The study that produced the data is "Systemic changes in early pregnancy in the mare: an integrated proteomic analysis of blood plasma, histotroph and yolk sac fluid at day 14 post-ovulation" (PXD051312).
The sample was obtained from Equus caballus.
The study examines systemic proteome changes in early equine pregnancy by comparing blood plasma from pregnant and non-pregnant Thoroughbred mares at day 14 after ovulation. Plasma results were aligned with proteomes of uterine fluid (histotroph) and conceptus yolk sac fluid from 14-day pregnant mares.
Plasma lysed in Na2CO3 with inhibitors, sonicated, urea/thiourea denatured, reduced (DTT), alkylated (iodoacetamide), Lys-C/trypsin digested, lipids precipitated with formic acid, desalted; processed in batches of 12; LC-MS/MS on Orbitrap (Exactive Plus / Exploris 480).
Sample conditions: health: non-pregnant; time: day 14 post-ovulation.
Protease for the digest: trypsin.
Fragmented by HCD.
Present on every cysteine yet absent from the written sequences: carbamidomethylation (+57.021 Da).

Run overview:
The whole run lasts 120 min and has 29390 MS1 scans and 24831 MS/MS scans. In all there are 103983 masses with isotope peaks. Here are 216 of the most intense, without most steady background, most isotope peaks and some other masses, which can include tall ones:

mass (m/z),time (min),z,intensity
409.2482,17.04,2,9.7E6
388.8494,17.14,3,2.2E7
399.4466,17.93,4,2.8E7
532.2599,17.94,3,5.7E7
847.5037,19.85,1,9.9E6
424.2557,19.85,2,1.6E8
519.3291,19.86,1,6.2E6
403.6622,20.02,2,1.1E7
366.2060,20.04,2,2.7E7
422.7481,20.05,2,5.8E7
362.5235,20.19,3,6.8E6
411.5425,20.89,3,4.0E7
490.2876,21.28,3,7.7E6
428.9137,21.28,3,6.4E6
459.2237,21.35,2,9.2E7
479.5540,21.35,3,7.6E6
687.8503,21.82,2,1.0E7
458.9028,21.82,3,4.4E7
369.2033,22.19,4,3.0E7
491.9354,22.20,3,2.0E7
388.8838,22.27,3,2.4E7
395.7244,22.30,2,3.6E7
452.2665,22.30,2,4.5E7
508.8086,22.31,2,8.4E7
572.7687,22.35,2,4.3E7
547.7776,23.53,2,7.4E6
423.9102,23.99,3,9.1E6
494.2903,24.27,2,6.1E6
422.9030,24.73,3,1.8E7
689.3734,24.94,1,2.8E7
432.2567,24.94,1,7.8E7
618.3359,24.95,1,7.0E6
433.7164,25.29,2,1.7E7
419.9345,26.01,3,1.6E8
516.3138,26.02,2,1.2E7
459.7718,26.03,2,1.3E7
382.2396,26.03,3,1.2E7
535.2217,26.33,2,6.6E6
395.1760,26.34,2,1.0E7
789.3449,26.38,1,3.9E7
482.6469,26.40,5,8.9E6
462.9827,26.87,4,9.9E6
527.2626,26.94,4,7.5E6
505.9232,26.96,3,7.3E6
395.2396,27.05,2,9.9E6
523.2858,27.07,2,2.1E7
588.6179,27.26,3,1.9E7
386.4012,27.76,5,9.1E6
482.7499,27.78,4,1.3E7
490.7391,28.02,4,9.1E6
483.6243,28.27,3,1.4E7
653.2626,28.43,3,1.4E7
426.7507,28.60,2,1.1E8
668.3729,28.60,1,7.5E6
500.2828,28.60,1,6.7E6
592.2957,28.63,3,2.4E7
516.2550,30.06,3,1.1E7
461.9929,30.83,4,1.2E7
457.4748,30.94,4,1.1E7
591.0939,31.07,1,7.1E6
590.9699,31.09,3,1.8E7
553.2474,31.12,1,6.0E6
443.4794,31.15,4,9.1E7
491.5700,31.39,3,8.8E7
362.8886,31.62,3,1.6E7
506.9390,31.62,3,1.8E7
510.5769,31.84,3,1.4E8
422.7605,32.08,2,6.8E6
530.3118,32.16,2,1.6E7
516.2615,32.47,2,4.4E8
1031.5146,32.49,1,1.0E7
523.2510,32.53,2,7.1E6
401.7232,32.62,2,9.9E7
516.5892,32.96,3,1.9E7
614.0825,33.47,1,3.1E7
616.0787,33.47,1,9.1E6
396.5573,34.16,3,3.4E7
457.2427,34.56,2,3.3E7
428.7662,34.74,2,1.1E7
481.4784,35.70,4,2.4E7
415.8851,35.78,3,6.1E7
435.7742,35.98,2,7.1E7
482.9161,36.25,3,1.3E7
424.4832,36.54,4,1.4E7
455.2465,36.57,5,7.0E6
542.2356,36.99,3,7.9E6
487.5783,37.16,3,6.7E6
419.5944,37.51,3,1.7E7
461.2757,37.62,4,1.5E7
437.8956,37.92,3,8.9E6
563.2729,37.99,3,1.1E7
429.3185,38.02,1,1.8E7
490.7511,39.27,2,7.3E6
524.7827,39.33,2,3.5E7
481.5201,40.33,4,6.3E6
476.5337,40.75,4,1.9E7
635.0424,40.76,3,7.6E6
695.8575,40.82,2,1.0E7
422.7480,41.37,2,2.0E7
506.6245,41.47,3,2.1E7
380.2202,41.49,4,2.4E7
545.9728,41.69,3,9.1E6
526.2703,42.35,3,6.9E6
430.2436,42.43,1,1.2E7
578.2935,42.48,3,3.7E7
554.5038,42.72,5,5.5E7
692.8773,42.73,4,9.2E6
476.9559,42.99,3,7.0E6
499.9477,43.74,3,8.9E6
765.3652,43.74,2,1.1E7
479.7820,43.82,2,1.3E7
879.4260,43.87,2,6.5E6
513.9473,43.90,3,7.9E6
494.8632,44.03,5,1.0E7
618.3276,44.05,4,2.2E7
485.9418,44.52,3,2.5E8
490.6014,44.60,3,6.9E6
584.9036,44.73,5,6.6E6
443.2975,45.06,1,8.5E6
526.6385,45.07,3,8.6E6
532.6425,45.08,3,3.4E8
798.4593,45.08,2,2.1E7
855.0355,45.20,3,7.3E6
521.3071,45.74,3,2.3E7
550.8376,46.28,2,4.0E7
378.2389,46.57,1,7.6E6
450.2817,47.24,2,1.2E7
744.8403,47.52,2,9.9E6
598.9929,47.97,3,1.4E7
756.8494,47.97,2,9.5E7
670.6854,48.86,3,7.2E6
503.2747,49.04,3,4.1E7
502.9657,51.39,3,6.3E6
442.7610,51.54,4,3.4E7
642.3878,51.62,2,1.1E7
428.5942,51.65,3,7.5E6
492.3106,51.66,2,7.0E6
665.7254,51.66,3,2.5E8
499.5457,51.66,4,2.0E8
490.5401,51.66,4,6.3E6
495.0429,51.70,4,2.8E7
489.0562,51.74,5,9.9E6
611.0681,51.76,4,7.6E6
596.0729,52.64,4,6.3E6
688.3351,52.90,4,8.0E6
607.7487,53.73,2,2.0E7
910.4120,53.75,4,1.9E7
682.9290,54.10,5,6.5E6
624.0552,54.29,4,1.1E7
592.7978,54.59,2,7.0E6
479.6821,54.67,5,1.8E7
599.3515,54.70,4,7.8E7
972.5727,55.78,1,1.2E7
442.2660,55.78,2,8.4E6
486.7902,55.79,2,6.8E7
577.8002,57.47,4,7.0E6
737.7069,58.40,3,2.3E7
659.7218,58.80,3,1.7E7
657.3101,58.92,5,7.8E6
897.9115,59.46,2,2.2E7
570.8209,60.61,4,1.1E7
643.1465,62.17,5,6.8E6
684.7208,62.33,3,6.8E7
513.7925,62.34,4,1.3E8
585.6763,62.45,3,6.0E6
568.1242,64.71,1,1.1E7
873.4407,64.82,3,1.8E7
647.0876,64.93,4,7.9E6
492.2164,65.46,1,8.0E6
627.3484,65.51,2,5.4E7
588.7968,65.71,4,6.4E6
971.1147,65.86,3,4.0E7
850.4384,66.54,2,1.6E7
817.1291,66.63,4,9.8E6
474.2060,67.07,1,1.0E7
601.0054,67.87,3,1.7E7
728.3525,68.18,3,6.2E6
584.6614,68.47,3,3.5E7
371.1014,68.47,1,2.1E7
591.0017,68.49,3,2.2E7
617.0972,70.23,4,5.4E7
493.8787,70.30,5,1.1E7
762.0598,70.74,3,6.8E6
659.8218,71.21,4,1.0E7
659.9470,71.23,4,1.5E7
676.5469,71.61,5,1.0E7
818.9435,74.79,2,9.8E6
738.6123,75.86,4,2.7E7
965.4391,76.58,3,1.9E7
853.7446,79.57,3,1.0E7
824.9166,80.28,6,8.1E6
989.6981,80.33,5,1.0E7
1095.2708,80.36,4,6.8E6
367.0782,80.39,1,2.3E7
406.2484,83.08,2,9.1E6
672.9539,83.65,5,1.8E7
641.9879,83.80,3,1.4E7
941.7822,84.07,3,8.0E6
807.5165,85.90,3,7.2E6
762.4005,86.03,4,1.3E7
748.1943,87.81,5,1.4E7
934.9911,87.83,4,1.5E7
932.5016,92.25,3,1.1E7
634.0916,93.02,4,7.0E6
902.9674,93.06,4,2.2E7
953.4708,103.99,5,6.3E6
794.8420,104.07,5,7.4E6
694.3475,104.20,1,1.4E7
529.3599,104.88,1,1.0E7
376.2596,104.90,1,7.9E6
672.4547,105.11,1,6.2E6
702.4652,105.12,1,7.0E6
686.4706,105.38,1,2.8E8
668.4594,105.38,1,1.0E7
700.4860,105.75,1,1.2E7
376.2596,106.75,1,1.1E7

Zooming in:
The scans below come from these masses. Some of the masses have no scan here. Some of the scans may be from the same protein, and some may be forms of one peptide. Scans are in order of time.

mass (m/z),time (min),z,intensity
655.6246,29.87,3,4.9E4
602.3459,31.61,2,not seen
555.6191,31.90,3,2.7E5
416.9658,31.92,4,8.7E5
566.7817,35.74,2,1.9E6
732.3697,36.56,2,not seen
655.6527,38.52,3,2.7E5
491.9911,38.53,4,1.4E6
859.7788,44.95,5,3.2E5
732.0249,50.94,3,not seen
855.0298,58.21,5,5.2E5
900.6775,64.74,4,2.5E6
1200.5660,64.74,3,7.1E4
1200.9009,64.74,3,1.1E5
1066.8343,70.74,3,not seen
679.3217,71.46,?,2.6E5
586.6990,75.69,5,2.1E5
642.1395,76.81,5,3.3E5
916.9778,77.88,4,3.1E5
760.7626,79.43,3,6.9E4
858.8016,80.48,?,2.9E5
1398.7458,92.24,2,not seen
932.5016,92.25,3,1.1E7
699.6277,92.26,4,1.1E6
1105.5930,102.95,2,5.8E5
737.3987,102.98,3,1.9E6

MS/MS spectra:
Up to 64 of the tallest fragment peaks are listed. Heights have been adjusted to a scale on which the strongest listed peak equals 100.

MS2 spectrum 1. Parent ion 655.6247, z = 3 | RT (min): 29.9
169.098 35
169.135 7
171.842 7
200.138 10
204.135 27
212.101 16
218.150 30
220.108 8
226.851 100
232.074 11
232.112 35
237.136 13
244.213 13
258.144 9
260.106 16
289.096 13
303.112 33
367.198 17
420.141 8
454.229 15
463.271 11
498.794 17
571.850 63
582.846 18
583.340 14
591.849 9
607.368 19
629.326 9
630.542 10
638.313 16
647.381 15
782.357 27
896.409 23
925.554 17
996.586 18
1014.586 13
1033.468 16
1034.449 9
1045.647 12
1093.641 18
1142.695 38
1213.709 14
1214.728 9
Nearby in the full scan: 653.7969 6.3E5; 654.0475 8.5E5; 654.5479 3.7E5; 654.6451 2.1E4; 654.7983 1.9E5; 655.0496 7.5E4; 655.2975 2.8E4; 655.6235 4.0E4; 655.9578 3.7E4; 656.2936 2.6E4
Assignment: AACVCQELHN(deam)QQASYGK
Confidence: moderate
Next best: AACVCQELHNQ(deam)QASYGK, very weak; AACVCQELHNQQ(deam)ASYGK, very weak
Positional isomers that this scan does not fully resolve.
From: Serotransferrin (TF, P27425)
Assigned peaks (first sequence): y2 204.14, b3 303.11, y3 367.20, internal CVC 420.14, y4 454.23, y11^2+ 638.31, y13^2+ 782.36, y8 896.41, y9 1033.47

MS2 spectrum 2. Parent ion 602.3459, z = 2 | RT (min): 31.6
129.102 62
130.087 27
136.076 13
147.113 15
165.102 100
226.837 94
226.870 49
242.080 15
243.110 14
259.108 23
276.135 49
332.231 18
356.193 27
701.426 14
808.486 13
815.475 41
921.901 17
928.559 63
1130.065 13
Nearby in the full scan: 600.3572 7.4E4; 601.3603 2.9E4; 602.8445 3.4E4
Assignment: FQLNQLQGKK
Confidence: very strong
From: Serotransferrin (TF, P27425)
Assigned peaks: y1-H2O 129.10, y1-NH3 130.09, y1 147.11, b2-NH3 259.11, b2 276.14, y3 332.23, internal QLN 356.19, y6 701.43, y7 815.48, y8 928.56

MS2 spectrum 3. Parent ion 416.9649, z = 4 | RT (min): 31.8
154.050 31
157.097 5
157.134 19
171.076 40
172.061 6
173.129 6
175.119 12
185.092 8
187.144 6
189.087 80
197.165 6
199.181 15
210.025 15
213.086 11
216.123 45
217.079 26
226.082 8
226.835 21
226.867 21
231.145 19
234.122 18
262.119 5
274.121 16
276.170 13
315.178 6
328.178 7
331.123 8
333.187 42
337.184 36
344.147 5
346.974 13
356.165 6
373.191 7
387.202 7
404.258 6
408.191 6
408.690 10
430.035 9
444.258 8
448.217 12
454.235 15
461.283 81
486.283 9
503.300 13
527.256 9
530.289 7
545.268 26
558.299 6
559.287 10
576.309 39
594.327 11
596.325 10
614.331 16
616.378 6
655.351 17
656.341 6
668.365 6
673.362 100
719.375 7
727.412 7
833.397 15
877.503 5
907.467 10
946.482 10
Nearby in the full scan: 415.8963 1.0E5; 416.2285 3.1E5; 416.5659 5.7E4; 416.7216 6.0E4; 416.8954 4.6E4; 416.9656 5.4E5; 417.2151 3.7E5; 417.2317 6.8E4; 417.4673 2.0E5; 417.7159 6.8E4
Assignment: SENFKLLCPDGTRK
Confidence: very strong
From: Serotransferrin (TF, P27425)
Assigned peaks: internal PD-CO 185.09, a2 189.09, internal PD 213.09, b2 217.08, y4^2+ 231.15, internal NF-CO 234.12, internal NF 262.12, internal LC 274.12, internal FK 276.17, internal GTR 315.18, y6-H2O^2+ 328.18, b3 331.12, y6^2+ 337.18, y3 404.26, y7-H2O^2+ 408.19, y7-NH3^2+ 408.69, y4-NH3 444.26, y4 461.28, internal NFKL 503.30, internal PDGTR 527.26, y9^2+ 530.29, b9^2+ 545.27, y5-H2O 558.30, y5-NH3 559.29, y5 576.31, y10^2+ 594.33, y6-H2O 655.35, y6-NH3 656.34, y6 673.36, b6 719.38, y7 833.40, y8 946.48

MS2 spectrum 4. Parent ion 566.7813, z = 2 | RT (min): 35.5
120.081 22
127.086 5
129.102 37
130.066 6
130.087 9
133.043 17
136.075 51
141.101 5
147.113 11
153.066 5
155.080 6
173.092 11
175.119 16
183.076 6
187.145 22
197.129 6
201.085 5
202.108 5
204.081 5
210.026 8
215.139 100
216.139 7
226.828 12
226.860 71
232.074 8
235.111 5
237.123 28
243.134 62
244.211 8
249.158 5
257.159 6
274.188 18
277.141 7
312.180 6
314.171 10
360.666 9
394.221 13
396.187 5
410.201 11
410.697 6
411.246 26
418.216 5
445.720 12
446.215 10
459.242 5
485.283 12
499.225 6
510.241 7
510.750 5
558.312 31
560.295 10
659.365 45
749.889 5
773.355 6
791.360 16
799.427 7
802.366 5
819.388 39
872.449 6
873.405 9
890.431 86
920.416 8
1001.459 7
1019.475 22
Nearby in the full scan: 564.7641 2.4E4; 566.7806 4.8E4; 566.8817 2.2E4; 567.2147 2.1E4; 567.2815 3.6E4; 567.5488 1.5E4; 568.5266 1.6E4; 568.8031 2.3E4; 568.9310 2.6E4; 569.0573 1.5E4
Assignment: LEACTFHRV
Confidence: very strong
From: Serotransferrin (TF, P27425)
Assigned peaks: immonium F 120.08, immonium C(cam) 133.04, internal AC-CO 204.08, a2 215.14, internal AC 232.07, b2 243.13, y2-NH3 257.16, y2 274.19, b3 314.17, y3-NH3 394.22, y6^2+ 410.20, y3 411.25, y7^2+ 445.72, y8^2+ 510.24, y4 558.31, y5 659.37, y6-NH3 802.37, y6 819.39, y7-NH3 873.41, y7 890.43, y8-H2O 1001.46, y8 1019.48

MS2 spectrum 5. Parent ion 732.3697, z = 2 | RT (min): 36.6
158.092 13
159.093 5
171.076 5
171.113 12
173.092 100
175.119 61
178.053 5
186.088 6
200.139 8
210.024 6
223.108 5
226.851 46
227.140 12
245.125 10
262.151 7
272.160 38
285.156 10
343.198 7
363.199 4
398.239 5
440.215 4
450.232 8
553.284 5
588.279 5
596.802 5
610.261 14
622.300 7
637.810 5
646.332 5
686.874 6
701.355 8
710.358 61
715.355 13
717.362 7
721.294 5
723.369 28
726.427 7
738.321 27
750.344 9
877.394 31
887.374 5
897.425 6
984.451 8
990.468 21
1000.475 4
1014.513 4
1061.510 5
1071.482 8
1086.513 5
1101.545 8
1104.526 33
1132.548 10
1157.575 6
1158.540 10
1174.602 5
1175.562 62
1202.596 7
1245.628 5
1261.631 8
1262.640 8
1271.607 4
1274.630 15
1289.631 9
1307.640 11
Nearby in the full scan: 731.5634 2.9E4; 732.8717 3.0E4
Assignment: TAVANLRQCSTSR
Confidence: very strong
From: Serotransferrin (TF, P27425)
Assigned peaks: y1-NH3 158.09, internal AV 171.11, b2 173.09, y1 175.12, internal AN 186.09, y2-NH3 245.13, y2 262.15, b3 272.16, internal VAN 285.16, b4 343.20, y3 363.20, internal VANL 398.24, b5-NH3 440.22, y4 450.23, y10-NH3^2+ 588.28, y10^2+ 596.80, y5 610.26, y11^2+ 646.33, y6-NH3 721.29, p-H2O^2+ 723.37, b7 726.43, y6 738.32, y7-NH3 877.39, b9 1014.51, b10 1101.55, y9-NH3 1104.53, a11 1174.60, y10-NH3 1175.56, b11 1202.60, a12 1261.63, a12 13C 1262.64, b12-H2O 1271.61, y11-NH3 1274.63, b12 1289.63

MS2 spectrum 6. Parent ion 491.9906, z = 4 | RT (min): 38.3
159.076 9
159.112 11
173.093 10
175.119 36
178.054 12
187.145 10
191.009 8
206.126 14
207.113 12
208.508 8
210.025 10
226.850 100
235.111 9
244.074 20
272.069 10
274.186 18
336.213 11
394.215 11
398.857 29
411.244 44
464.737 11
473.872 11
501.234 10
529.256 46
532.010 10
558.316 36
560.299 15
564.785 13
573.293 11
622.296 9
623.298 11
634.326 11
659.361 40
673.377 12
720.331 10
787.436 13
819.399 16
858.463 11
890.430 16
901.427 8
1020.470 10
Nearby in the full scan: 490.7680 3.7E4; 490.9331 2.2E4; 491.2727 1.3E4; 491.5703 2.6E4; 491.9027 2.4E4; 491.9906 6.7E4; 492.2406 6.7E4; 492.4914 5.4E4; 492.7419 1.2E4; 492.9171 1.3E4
Against scan 4, the neutral mass is about 832.39 Da heavier. Recurring here: that scan's y2, y3, y4, y5, y6 and y7.
Assignment: QCSTSRLLEACTFHRV
Confidence: strong
From: Serotransferrin (TF, P27425)
Assigned peaks: y3^2+ 206.13, b2-NH3 272.07, y2 274.19, y3-NH3 394.22, y3 411.24, b8-H2O^2+ 464.74, y8-H2O^2+ 501.23, b9-H2O^2+ 529.26, y4 558.32, y5 659.36, y6 819.40, y7 890.43

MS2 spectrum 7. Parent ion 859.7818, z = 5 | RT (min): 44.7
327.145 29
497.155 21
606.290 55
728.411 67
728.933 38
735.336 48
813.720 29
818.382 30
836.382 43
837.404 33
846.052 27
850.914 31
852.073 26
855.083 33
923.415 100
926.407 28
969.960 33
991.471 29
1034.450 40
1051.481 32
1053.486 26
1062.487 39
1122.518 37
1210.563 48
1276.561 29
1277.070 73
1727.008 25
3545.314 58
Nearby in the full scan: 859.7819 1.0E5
Assignment: WCAIGHHEKVKCDEWSVNSGGNIECESAQSTEDCIAK at M+3
Confidence: weak
From: Serotransferrin (TF, P27425), if the peptide is right
Assigned peaks: y5 606.29, y6 735.34, y7-H2O 818.38, y7 836.38, y8 923.42, y9-NH3 1034.45, y9 1051.48, b17-NH3^2+ 1053.49, y10 1122.52, b22^2+ 1276.56, b22^2+ 13C 1277.07

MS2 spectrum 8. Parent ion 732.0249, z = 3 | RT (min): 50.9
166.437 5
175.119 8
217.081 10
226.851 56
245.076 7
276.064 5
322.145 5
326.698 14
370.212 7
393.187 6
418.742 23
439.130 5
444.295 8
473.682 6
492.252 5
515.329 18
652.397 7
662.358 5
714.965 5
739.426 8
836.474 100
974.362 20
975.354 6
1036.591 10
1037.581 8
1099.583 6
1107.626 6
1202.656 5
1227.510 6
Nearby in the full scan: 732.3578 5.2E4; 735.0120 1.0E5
Assignment: DEYKDCYLASIPSHAVVAR
Confidence: very strong
From: Serotransferrin (TF, P27425)
Assigned peaks: y1 175.12, a2 217.08, b2 245.08, internal DC 276.06, y6^2+ 326.70, y7^2+ 370.21, internal PSHA 393.19, y8^2+ 418.74, internal DCY 439.13, y4 444.30, y5 515.33, y6 652.40, y7 739.43, y8 836.47, b7 974.36, y10 1036.59, y11 1107.63, b10-H2O 1227.51

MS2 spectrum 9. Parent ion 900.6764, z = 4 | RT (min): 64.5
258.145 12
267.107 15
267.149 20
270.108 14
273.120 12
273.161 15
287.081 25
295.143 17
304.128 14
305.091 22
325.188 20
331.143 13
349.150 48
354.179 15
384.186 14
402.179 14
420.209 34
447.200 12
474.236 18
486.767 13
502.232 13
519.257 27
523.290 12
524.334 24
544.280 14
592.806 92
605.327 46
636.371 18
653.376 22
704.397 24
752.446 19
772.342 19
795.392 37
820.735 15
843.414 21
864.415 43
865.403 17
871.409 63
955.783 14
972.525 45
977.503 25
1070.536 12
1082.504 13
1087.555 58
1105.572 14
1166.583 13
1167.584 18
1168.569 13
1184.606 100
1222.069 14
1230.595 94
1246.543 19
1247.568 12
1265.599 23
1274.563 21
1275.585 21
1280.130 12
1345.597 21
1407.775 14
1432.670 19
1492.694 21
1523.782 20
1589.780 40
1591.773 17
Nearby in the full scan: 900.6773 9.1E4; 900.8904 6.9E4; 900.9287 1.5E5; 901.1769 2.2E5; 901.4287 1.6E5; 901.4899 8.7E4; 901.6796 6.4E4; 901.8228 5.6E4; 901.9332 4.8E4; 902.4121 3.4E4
Assignment: AVSNFFAGSCVPCADRTAVPNLCQLCVGKGTDK
Confidence: strong
From: Serotransferrin (TF, P27425)
Assigned peaks: b3 258.15, internal GSC-H2O 287.08, internal GSC 305.09, internal PNL 325.19, internal SNF-H2O 331.14, internal SNF 349.15, b4-H2O 354.18, internal LCQ 402.18, y4 420.21, b5-NH3 502.23, b5 519.26, y10-H2O^2+ 544.28, y6 605.33, y7 704.40, y14^2+ 795.39, y22^3+ 820.74, y8 864.42, y9 977.50, y10-H2O 1087.56, y10 1105.57, y22-NH3^2+ 1222.07, y22^2+ 1230.60, y11 1265.60, y23^2+ 1280.13, y14 1589.78

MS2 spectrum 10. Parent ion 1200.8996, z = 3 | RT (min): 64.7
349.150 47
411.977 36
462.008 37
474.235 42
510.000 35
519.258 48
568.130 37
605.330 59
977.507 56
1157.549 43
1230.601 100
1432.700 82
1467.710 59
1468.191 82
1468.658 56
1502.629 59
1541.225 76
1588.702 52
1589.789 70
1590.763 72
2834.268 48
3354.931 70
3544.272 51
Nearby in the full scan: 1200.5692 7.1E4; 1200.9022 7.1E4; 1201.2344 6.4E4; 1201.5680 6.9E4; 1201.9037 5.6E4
Assignment: AVSNFFAGSCVPCADRTAVPNLCQLCVGKGTDK at M+1
Confidence: strong
From: Serotransferrin (TF, P27425)
Assigned peaks: b5 519.26, y6 605.33, y9 977.51, y22^2+ 1230.60, y27^2+ 1467.71, b14 1468.66, y28^2+ 1541.23, y14 1589.79, b29^2+ 1590.76

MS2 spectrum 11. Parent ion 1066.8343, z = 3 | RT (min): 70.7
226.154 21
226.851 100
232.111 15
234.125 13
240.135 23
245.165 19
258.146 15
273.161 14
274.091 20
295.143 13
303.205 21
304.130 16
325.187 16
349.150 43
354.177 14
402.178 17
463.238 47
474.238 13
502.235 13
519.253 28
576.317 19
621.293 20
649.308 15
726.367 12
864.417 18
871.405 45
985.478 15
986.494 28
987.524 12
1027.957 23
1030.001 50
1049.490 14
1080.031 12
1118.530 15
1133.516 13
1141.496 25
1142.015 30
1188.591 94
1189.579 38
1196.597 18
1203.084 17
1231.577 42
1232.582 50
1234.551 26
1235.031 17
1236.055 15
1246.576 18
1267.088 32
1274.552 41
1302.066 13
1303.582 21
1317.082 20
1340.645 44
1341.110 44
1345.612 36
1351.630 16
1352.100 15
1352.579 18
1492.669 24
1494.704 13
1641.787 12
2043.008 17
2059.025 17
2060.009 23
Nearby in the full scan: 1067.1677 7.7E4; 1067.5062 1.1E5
Compared with scan 9, this peptide measures about 401.20 Da lighter. The peaks in common include that scan's b3 and b5. Moved by the same mass, divided by the ion's charge: scan 9's y7 to 303.21 (y3 here), y9 to 576.32 (y5 here), y11 to 864.42 (y7 here), y14 to 1188.59 (y10 here), y22^2+ to 1030.00 (y18^2+ here).
Assignment: AVSNFFAGSCVPCADRTAVPNLCQLCVGK
Confidence: strong
From: Serotransferrin (TF, P27425)
Assigned peaks: b3-H2O 240.14, b3 258.15, y3 303.21, internal PNL 325.19, internal SNF 349.15, b4-H2O 354.18, y4 463.24, b5-NH3 502.24, b5 519.25, y5 576.32, b6-NH3 649.31, internal PNLCQL 726.37, y7 864.42, y18^2+ 1030.00, y10 1188.59, y21^2+ 1203.08, y22^2+ 1231.58, y23^2+ 1267.09, b24-NH3^2+ 1303.58, y24^2+ 1340.65, y18 2059.03

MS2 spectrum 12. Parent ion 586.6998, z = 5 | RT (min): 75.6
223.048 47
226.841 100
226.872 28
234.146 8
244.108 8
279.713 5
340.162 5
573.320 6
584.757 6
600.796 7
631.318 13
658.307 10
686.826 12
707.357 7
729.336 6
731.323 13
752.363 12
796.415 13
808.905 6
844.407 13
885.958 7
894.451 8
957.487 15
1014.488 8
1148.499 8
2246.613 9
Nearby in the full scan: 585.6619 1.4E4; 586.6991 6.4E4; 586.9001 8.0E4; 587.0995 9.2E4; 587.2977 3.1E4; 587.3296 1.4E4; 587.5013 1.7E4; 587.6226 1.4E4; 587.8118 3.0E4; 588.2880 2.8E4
Assignment: SVDGKEDLIWGLLNQAQEHFGTEKSK
Confidence: strong
From: Serotransferrin (TF, P27425)
Assigned peaks: y2 234.15, b11^2+ 600.80, y11^2+ 631.32, y12-NH3^2+ 686.83, b7 731.32, y13^2+ 752.36, y7 796.42, y14^2+ 808.91, b8 844.41, b9 957.49

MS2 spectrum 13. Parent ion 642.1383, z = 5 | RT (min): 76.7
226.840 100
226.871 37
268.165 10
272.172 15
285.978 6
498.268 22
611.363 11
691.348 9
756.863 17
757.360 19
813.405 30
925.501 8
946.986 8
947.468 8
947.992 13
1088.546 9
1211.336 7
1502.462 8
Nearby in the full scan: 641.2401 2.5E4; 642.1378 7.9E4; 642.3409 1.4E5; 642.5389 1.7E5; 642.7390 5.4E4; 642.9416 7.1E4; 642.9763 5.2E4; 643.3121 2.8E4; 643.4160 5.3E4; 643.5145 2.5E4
Assignment: KSCHTGLGRSAGWNIPIGLLYWQLPEPR
Confidence: strong
From: Serotransferrin (TF, P27425)
Assigned peaks: internal PIG 268.17, y2 272.17, y4 498.27, b14^2+ 756.86, b14^2+ 13C 757.36, b15^2+ 813.41, y7 925.50, b18^2+ 946.99, y8 1088.55

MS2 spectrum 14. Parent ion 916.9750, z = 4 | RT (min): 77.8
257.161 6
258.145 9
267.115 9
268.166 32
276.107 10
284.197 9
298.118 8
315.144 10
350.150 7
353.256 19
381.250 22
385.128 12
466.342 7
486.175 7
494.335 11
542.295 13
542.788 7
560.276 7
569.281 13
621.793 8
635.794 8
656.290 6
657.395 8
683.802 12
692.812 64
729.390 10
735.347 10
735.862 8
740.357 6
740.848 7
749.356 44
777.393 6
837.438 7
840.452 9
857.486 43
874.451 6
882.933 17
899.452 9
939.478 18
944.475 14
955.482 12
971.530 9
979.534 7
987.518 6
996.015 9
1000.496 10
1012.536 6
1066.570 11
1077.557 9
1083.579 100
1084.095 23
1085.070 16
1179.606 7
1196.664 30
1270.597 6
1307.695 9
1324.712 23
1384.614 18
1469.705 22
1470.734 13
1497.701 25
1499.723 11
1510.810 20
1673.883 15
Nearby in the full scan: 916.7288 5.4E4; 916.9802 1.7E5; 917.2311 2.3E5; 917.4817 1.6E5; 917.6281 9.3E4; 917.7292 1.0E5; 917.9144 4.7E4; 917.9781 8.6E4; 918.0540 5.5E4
Assignment: SCHTGLGRSAGWNIPIGLLYWQLPEPRESLQK at M+1
Confidence: strong
From: Serotransferrin (TF, P27425)
Assigned peaks: y2-H2O 257.16, y2-NH3 258.15, internal PIG 268.17, internal IGL 284.20, internal WQ 315.14, internal YW 350.15, internal IPIG 381.25, b3 385.13, b4 486.18, internal PIGLL 494.34, y9^2+ 542.30, b12^2+ 635.79, b6 656.29, internal PIGLLY 657.40, b13-H2O^2+ 683.80, b13^2+ 692.81, b14-H2O^2+ 740.36, b14-NH3^2+ 740.85, b14^2+ 749.36, y13^2+ 837.44, y7-NH3 840.45, y7 857.49, b17^2+ 882.93, b18^2+ 939.48, b19-NH3^2+ 987.52, b19^2+ 996.02, y9-NH3 1066.57, b20^2+ 1077.56, y9 1083.58, y18^2+ 1084.10, y10 1196.66, b12 1270.60, y11-NH3 1307.70, y11 1324.71, b13 1384.61, a14 1469.71, b14 1497.70, y12 1510.81, y13 1673.88

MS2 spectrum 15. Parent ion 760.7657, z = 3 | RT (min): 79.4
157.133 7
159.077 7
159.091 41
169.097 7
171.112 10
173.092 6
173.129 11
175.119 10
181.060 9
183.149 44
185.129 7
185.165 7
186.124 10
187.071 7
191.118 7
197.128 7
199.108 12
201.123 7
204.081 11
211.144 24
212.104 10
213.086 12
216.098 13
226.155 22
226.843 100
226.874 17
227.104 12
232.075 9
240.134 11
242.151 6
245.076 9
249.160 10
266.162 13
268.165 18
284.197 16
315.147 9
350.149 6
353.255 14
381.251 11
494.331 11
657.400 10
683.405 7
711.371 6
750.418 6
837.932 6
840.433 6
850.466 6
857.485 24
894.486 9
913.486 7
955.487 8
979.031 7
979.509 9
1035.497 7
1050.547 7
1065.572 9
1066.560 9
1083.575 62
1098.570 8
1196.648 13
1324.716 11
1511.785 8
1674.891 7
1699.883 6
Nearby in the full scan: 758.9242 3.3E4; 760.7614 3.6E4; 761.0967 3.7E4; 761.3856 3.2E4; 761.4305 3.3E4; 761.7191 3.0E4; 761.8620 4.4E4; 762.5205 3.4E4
Assignment: IPIGLLYWQLPEPRESLQK
Confidence: strong
From: Serotransferrin (TF, P27425)
Assigned peaks: immonium W 159.09, a2 183.15, b2 211.14, internal PIG 268.17, internal IGL 284.20, a4 353.26, b4 381.25, b5 494.33, internal PIGLLY 657.40, y7 857.49, b15-H2O^2+ 894.49, y16^2+ 979.03, y9-H2O 1065.57, y9-NH3 1066.56, y9 1083.58, y10 1196.65, y11 1324.72

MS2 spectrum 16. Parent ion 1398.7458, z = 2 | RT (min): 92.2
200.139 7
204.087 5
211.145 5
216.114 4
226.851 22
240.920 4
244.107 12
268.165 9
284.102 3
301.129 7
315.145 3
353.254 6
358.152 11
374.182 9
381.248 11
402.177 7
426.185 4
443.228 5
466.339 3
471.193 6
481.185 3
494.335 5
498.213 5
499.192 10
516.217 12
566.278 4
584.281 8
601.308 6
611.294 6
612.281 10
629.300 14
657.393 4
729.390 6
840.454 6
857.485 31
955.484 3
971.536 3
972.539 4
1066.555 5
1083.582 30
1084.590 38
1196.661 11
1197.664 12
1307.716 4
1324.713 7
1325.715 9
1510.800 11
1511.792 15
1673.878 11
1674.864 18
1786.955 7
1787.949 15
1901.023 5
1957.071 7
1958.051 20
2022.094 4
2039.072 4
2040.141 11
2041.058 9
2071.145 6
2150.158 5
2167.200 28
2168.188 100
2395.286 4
Compared with scan 15, the neutral mass is about 516.20 Da heavier. Recurring here: that scan's y7, y9 and y10.
Assignment: SAGWNIPIGLLYWQ(deam)LPEPRESLQK
Confidence: strong
From: Serotransferrin (TF, P27425)
Assigned peaks: internal IP 211.15, internal GW-CO 216.11, internal GW 244.11, internal PIG 268.17, internal WN 301.13, internal AGW 315.15, internal GWN 358.15, a4 374.18, internal IPIG 381.25, b4 402.18, internal PIGLL 494.34, b5-H2O 498.21, b5-NH3 499.19, b5 516.22, a6 601.31, b6-H2O 611.29, b6-NH3 612.28, b6 629.30, y7-NH3 840.45, y7 857.49, y9-NH3 1066.56, y9 1083.58, y18^2+ 1084.59, y10 1196.66, y10 13C 1197.66, y11-H2O 1307.72, y11 1325.72, y12 1511.79, y13 1674.86, y14 1787.95, y15 1901.02, y16 1958.05, y17 2071.15, y18-H2O 2150.16, y18 2168.19, y20 2395.29

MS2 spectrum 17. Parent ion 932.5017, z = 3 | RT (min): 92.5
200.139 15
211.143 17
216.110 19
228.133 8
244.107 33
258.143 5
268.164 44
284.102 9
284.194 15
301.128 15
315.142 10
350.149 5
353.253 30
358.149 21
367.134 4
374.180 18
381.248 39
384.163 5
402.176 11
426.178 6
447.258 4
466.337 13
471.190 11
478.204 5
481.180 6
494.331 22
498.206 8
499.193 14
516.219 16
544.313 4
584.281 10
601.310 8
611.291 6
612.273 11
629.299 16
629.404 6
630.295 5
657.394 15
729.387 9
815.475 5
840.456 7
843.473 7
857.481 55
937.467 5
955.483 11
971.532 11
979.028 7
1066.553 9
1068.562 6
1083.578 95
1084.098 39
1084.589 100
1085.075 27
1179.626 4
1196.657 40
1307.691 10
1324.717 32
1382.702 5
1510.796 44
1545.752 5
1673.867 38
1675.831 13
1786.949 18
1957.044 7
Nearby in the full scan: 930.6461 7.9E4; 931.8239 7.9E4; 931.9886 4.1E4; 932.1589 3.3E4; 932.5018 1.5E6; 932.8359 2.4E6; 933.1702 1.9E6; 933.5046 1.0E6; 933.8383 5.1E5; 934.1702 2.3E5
Compared with scan 16, the neutral mass is about 0.99 Da lighter. The peaks in common include scan 16's b4, b5, b6, y7, y9 and y10. Moved by the same mass: scan 16's y11 to 1324.72, y12 to 1510.80, y13 to 1673.87, y14 to 1786.95, y16 to 1957.04.
Assignment: SAGWNIPIGLLYWQLPEPRESLQK
Confidence: strong
From: Serotransferrin (TF, P27425)
Assigned peaks: internal NI-CO 200.14, internal IP 211.14, internal GW-CO 216.11, internal NI 228.13, internal GW 244.11, y2-NH3 258.14, internal PIG 268.16, internal IGL 284.19, internal WN 301.13, internal WQ 315.14, internal YW 350.15, internal GWN 358.15, a4 374.18, internal IPIG 381.25, b4-H2O 384.16, b4 402.18, internal GLLY 447.26, internal YWQ 478.20, internal PIGLL 494.33, b5-H2O 498.21, b5-NH3 499.19, b5 516.22, a6 601.31, b6-H2O 611.29, b6-NH3 612.27, b6 629.30, internal PIGLLY 657.39, y7-NH3 840.46, y7 857.48, y16^2+ 979.03, y9-NH3 1066.55, y9 1083.58, y18^2+ 1084.10, y9 13C 1084.59, y10-NH3 1179.63, y10 1196.66, y11-NH3 1307.69, y11 1324.72, y12 1510.80, y13 1673.87, y14 1786.95, y16 1957.04

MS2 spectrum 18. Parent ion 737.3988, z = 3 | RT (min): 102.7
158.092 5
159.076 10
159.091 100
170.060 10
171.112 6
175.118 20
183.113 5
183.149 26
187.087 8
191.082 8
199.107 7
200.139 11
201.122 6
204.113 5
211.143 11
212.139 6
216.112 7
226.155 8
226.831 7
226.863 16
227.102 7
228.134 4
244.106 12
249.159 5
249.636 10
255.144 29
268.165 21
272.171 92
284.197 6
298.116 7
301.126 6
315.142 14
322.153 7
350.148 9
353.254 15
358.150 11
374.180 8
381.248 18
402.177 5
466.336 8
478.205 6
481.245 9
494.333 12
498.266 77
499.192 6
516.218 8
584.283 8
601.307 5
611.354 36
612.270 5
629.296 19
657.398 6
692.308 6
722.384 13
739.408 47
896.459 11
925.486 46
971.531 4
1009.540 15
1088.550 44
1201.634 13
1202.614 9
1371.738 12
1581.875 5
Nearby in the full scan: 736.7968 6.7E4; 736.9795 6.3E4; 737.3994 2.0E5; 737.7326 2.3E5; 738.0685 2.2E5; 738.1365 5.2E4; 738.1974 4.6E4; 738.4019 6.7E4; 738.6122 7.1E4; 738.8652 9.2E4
Relative to scan 17, this peptide measures about 585.31 Da lighter. Recurring here: scan 17's b4, b5 and b6. Shifted by that mass: scan 17's y7 to 272.17 (y2 here), y9 to 498.27 (y4 here), y10 to 611.35 (y5 here), y11 to 739.41 (y6 here), y12 to 925.49 (y7 here).
Assignment: SAGWNIPIGLLYWQLPEPR
Confidence: very strong
From: Serotransferrin (TF, P27425)
Assigned peaks: y1-NH3 158.09, b2 159.08, immonium W 159.09, internal IG 171.11, y1 175.12, internal IP-CO 183.15, internal PE-CO 199.11, internal NI-CO 200.14, internal IP 211.14, internal GW-CO 216.11, internal PE 227.10, internal NI 228.13, internal GW 244.11, y4^2+ 249.64, y2-NH3 255.14, internal PIG 268.17, y2 272.17, internal IGL 284.20, internal WQ 315.14, internal YW-CO 322.15, internal YW 350.15, internal GWN 358.15, a4 374.18, internal IPIG 381.25, b4 402.18, internal YWQ 478.21, internal PIGLL 494.33, y4 498.27, b5-NH3 499.19, b5 516.22, a6 601.31, y5 611.35, b6-NH3 612.27, b6 629.30, internal PIGLLY 657.40, y6-NH3 722.38, y6 739.41, b9 896.46, y7 925.49, b10 1009.54, y8 1088.55, y9 1201.63, y11 1371.74, y13 1581.88

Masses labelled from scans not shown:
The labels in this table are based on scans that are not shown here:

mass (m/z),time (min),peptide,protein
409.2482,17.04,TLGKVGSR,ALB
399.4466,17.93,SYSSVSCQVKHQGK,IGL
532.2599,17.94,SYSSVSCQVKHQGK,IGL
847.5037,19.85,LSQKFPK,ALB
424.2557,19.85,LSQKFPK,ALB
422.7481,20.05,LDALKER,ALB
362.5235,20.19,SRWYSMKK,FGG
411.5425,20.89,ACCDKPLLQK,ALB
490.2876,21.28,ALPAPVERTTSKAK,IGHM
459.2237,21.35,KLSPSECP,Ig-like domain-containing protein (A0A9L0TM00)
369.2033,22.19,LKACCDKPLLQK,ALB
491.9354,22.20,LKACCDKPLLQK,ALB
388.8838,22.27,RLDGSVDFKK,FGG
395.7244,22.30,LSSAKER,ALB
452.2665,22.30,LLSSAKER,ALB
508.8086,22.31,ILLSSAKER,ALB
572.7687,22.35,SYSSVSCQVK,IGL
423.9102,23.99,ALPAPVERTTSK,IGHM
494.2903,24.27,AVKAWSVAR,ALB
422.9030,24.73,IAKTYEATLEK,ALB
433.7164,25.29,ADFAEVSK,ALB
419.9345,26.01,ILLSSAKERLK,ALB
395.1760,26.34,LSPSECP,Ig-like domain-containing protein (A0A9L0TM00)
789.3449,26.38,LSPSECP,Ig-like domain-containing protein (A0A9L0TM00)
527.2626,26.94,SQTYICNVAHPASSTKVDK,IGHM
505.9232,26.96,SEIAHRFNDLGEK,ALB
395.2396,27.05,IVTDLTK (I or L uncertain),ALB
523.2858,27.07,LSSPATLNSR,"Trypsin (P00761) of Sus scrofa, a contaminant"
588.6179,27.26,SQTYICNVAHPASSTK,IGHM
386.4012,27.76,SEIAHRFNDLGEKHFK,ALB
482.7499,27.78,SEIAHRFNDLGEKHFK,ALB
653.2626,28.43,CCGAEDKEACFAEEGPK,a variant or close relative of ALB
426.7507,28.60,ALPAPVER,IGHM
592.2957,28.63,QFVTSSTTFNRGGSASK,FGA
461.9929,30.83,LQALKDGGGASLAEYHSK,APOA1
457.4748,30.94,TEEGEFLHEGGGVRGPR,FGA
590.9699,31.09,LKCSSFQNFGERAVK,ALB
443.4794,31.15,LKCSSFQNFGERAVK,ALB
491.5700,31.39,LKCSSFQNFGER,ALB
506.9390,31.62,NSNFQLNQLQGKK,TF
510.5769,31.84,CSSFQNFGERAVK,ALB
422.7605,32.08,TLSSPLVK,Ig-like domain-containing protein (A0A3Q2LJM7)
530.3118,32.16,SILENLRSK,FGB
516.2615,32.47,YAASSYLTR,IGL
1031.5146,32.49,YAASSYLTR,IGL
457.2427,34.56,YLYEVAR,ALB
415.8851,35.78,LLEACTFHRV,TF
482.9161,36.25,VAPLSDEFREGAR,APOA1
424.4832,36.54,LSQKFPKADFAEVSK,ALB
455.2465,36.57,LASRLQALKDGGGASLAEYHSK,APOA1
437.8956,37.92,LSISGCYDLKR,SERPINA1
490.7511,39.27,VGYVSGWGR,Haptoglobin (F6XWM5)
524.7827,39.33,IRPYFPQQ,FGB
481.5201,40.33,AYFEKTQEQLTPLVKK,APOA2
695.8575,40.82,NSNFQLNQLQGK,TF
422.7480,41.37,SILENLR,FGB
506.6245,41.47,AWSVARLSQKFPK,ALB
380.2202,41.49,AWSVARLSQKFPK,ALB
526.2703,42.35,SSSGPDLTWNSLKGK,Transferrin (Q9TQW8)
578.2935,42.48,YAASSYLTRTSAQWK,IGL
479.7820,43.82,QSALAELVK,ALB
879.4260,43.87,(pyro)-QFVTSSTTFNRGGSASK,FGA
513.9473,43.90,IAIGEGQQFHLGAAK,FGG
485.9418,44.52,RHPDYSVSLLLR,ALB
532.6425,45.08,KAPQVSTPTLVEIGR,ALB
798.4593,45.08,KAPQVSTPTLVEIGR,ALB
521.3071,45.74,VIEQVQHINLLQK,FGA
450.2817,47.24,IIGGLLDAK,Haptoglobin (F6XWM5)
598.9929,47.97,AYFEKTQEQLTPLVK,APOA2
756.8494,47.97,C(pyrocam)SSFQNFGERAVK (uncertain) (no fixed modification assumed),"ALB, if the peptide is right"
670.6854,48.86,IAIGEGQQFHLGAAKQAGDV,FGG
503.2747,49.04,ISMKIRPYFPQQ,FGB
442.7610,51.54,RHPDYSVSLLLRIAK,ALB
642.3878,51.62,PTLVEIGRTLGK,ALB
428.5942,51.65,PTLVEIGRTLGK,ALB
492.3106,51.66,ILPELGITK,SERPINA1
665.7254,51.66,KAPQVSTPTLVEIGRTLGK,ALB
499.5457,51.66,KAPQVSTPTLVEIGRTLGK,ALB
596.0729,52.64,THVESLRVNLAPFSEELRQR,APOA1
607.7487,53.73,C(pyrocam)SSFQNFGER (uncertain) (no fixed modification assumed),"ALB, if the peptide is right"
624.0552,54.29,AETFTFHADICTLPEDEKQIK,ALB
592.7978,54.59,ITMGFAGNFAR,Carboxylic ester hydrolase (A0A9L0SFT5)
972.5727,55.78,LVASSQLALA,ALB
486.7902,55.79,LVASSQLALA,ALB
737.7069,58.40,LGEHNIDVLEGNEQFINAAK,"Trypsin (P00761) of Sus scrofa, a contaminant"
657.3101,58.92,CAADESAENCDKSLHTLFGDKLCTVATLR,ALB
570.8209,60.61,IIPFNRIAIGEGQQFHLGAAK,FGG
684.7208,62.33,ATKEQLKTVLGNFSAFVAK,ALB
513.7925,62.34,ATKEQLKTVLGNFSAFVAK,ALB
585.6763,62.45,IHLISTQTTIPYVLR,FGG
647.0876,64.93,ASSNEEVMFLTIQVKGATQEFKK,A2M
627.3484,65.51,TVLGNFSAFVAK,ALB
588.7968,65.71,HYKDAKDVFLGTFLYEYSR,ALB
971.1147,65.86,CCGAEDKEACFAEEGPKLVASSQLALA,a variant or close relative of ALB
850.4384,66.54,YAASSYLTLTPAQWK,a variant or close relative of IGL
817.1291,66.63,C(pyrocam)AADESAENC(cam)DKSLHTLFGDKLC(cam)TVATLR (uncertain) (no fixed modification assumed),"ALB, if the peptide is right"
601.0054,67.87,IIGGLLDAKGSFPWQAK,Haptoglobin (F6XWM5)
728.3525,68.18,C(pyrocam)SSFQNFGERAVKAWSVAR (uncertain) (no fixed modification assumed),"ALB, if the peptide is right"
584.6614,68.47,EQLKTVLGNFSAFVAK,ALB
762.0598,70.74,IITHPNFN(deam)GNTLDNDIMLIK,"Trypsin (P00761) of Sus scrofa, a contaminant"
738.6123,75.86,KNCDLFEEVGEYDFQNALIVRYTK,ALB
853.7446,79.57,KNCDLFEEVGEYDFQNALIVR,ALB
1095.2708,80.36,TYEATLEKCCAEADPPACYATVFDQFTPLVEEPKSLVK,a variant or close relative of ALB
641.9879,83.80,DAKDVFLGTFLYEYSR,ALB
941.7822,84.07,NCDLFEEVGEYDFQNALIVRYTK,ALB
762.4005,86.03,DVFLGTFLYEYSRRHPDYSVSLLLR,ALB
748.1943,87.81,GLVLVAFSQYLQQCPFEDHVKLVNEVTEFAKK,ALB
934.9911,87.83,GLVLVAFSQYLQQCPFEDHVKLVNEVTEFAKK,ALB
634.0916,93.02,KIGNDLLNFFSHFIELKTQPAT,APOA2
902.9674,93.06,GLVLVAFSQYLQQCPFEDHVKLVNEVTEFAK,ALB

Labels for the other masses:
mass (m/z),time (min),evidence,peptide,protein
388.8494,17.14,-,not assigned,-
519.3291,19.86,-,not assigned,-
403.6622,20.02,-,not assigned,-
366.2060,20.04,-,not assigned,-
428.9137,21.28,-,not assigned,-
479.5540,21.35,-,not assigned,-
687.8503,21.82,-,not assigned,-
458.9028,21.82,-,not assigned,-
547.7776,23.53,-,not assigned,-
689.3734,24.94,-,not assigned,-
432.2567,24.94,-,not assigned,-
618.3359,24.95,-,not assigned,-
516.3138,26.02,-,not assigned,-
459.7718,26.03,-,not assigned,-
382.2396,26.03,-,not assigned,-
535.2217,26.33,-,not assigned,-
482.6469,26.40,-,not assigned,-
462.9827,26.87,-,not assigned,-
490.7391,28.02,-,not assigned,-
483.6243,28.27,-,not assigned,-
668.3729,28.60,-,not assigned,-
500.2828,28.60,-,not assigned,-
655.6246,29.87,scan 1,AACVCQELHN(deam)QQASYGK (site uncertain),TF
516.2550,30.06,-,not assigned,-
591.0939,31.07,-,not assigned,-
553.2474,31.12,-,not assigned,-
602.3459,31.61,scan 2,FQLNQLQGKK,TF
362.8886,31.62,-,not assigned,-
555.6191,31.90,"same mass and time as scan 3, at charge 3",SENFKLLCPDGTRK,TF
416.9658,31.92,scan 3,SENFKLLCPDGTRK,TF
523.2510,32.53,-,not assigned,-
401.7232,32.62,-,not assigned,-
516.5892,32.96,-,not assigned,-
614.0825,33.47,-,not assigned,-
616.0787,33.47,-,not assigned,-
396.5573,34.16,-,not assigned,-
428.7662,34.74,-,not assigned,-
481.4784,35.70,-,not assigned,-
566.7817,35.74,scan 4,LEACTFHRV,TF
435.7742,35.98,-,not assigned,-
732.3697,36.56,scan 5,TAVANLRQCSTSR,TF
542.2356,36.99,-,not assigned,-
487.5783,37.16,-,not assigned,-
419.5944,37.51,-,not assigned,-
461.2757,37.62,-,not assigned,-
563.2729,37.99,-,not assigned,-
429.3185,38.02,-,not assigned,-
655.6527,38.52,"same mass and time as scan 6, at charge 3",QCSTSRLLEACTFHRV,TF
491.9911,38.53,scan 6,QCSTSRLLEACTFHRV,TF
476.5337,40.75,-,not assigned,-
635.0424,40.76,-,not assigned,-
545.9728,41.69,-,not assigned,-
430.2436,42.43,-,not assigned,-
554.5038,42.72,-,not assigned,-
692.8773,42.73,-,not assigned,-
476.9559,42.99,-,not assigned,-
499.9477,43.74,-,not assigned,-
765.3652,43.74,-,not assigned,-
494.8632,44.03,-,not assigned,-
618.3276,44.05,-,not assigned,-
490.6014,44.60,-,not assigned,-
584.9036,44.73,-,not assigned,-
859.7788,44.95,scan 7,WCAIGHHEKVKCDEWSVNSGGNIECESAQSTEDCIAK at M+3 (uncertain),"TF, if the peptide is right"
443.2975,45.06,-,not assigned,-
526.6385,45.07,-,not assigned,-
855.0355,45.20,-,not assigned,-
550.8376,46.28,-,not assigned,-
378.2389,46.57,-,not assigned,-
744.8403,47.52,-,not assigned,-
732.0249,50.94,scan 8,DEYKDCYLASIPSHAVVAR,TF
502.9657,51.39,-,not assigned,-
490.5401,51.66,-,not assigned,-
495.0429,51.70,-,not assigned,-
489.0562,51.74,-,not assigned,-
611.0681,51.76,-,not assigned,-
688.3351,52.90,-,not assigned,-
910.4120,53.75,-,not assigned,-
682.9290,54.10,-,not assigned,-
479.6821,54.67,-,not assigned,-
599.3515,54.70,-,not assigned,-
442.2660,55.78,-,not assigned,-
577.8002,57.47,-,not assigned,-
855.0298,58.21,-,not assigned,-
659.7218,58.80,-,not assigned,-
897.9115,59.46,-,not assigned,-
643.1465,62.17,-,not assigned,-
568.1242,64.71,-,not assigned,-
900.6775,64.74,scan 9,AVSNFFAGSCVPCADRTAVPNLCQLCVGKGTDK,TF
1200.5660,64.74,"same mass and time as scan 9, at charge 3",AVSNFFAGSCVPCADRTAVPNLCQLCVGKGTDK,TF
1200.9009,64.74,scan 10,AVSNFFAGSCVPCADRTAVPNLCQLCVGKGTDK at M+1,TF
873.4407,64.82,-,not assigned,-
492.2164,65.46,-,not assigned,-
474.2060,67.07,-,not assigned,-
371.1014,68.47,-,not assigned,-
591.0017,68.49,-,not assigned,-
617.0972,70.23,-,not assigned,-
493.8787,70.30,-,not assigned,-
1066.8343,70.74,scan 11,AVSNFFAGSCVPCADRTAVPNLCQLCVGK,TF
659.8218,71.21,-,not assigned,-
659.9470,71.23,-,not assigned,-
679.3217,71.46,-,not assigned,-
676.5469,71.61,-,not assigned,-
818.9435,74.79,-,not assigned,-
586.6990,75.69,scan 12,SVDGKEDLIWGLLNQAQEHFGTEKSK,TF
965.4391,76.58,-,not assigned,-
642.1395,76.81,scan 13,KSCHTGLGRSAGWNIPIGLLYWQLPEPR,TF
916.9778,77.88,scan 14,SCHTGLGRSAGWNIPIGLLYWQLPEPRESLQK at M+1,TF
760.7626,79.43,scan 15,IPIGLLYWQLPEPRESLQK,TF
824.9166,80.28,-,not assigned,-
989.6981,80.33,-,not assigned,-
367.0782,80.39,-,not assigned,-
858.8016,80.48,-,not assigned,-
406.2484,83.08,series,"likely a PEG-type polymer or detergent, one of a series 44.026 Da apart in neutral mass",-
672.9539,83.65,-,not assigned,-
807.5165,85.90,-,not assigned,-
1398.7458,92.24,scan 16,SAGWNIPIGLLYWQ(deam)LPEPRESLQK,TF
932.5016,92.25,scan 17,SAGWNIPIGLLYWQLPEPRESLQK,TF
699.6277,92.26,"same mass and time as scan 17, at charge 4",SAGWNIPIGLLYWQLPEPRESLQK,TF
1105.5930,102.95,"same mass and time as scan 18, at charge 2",SAGWNIPIGLLYWQLPEPR,TF
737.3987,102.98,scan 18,SAGWNIPIGLLYWQLPEPR,TF
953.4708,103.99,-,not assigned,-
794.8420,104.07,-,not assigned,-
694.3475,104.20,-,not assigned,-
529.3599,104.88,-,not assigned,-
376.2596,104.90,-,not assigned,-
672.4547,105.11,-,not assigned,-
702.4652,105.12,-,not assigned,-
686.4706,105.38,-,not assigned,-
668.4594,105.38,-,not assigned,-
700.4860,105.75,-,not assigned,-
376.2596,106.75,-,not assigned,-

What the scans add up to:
- Scans 1, 2, 3, 4, 5, 6, 8, 9, 10, 11, 12, 13, 14, 15, 16, 17 and 18: 15 peptides of Serotransferrin (TF, P27425). These scans cover residues 123-197, 257-301, 583-596, 621-637 and 684-706 of its 706 residues. Scan 7 may belong here too.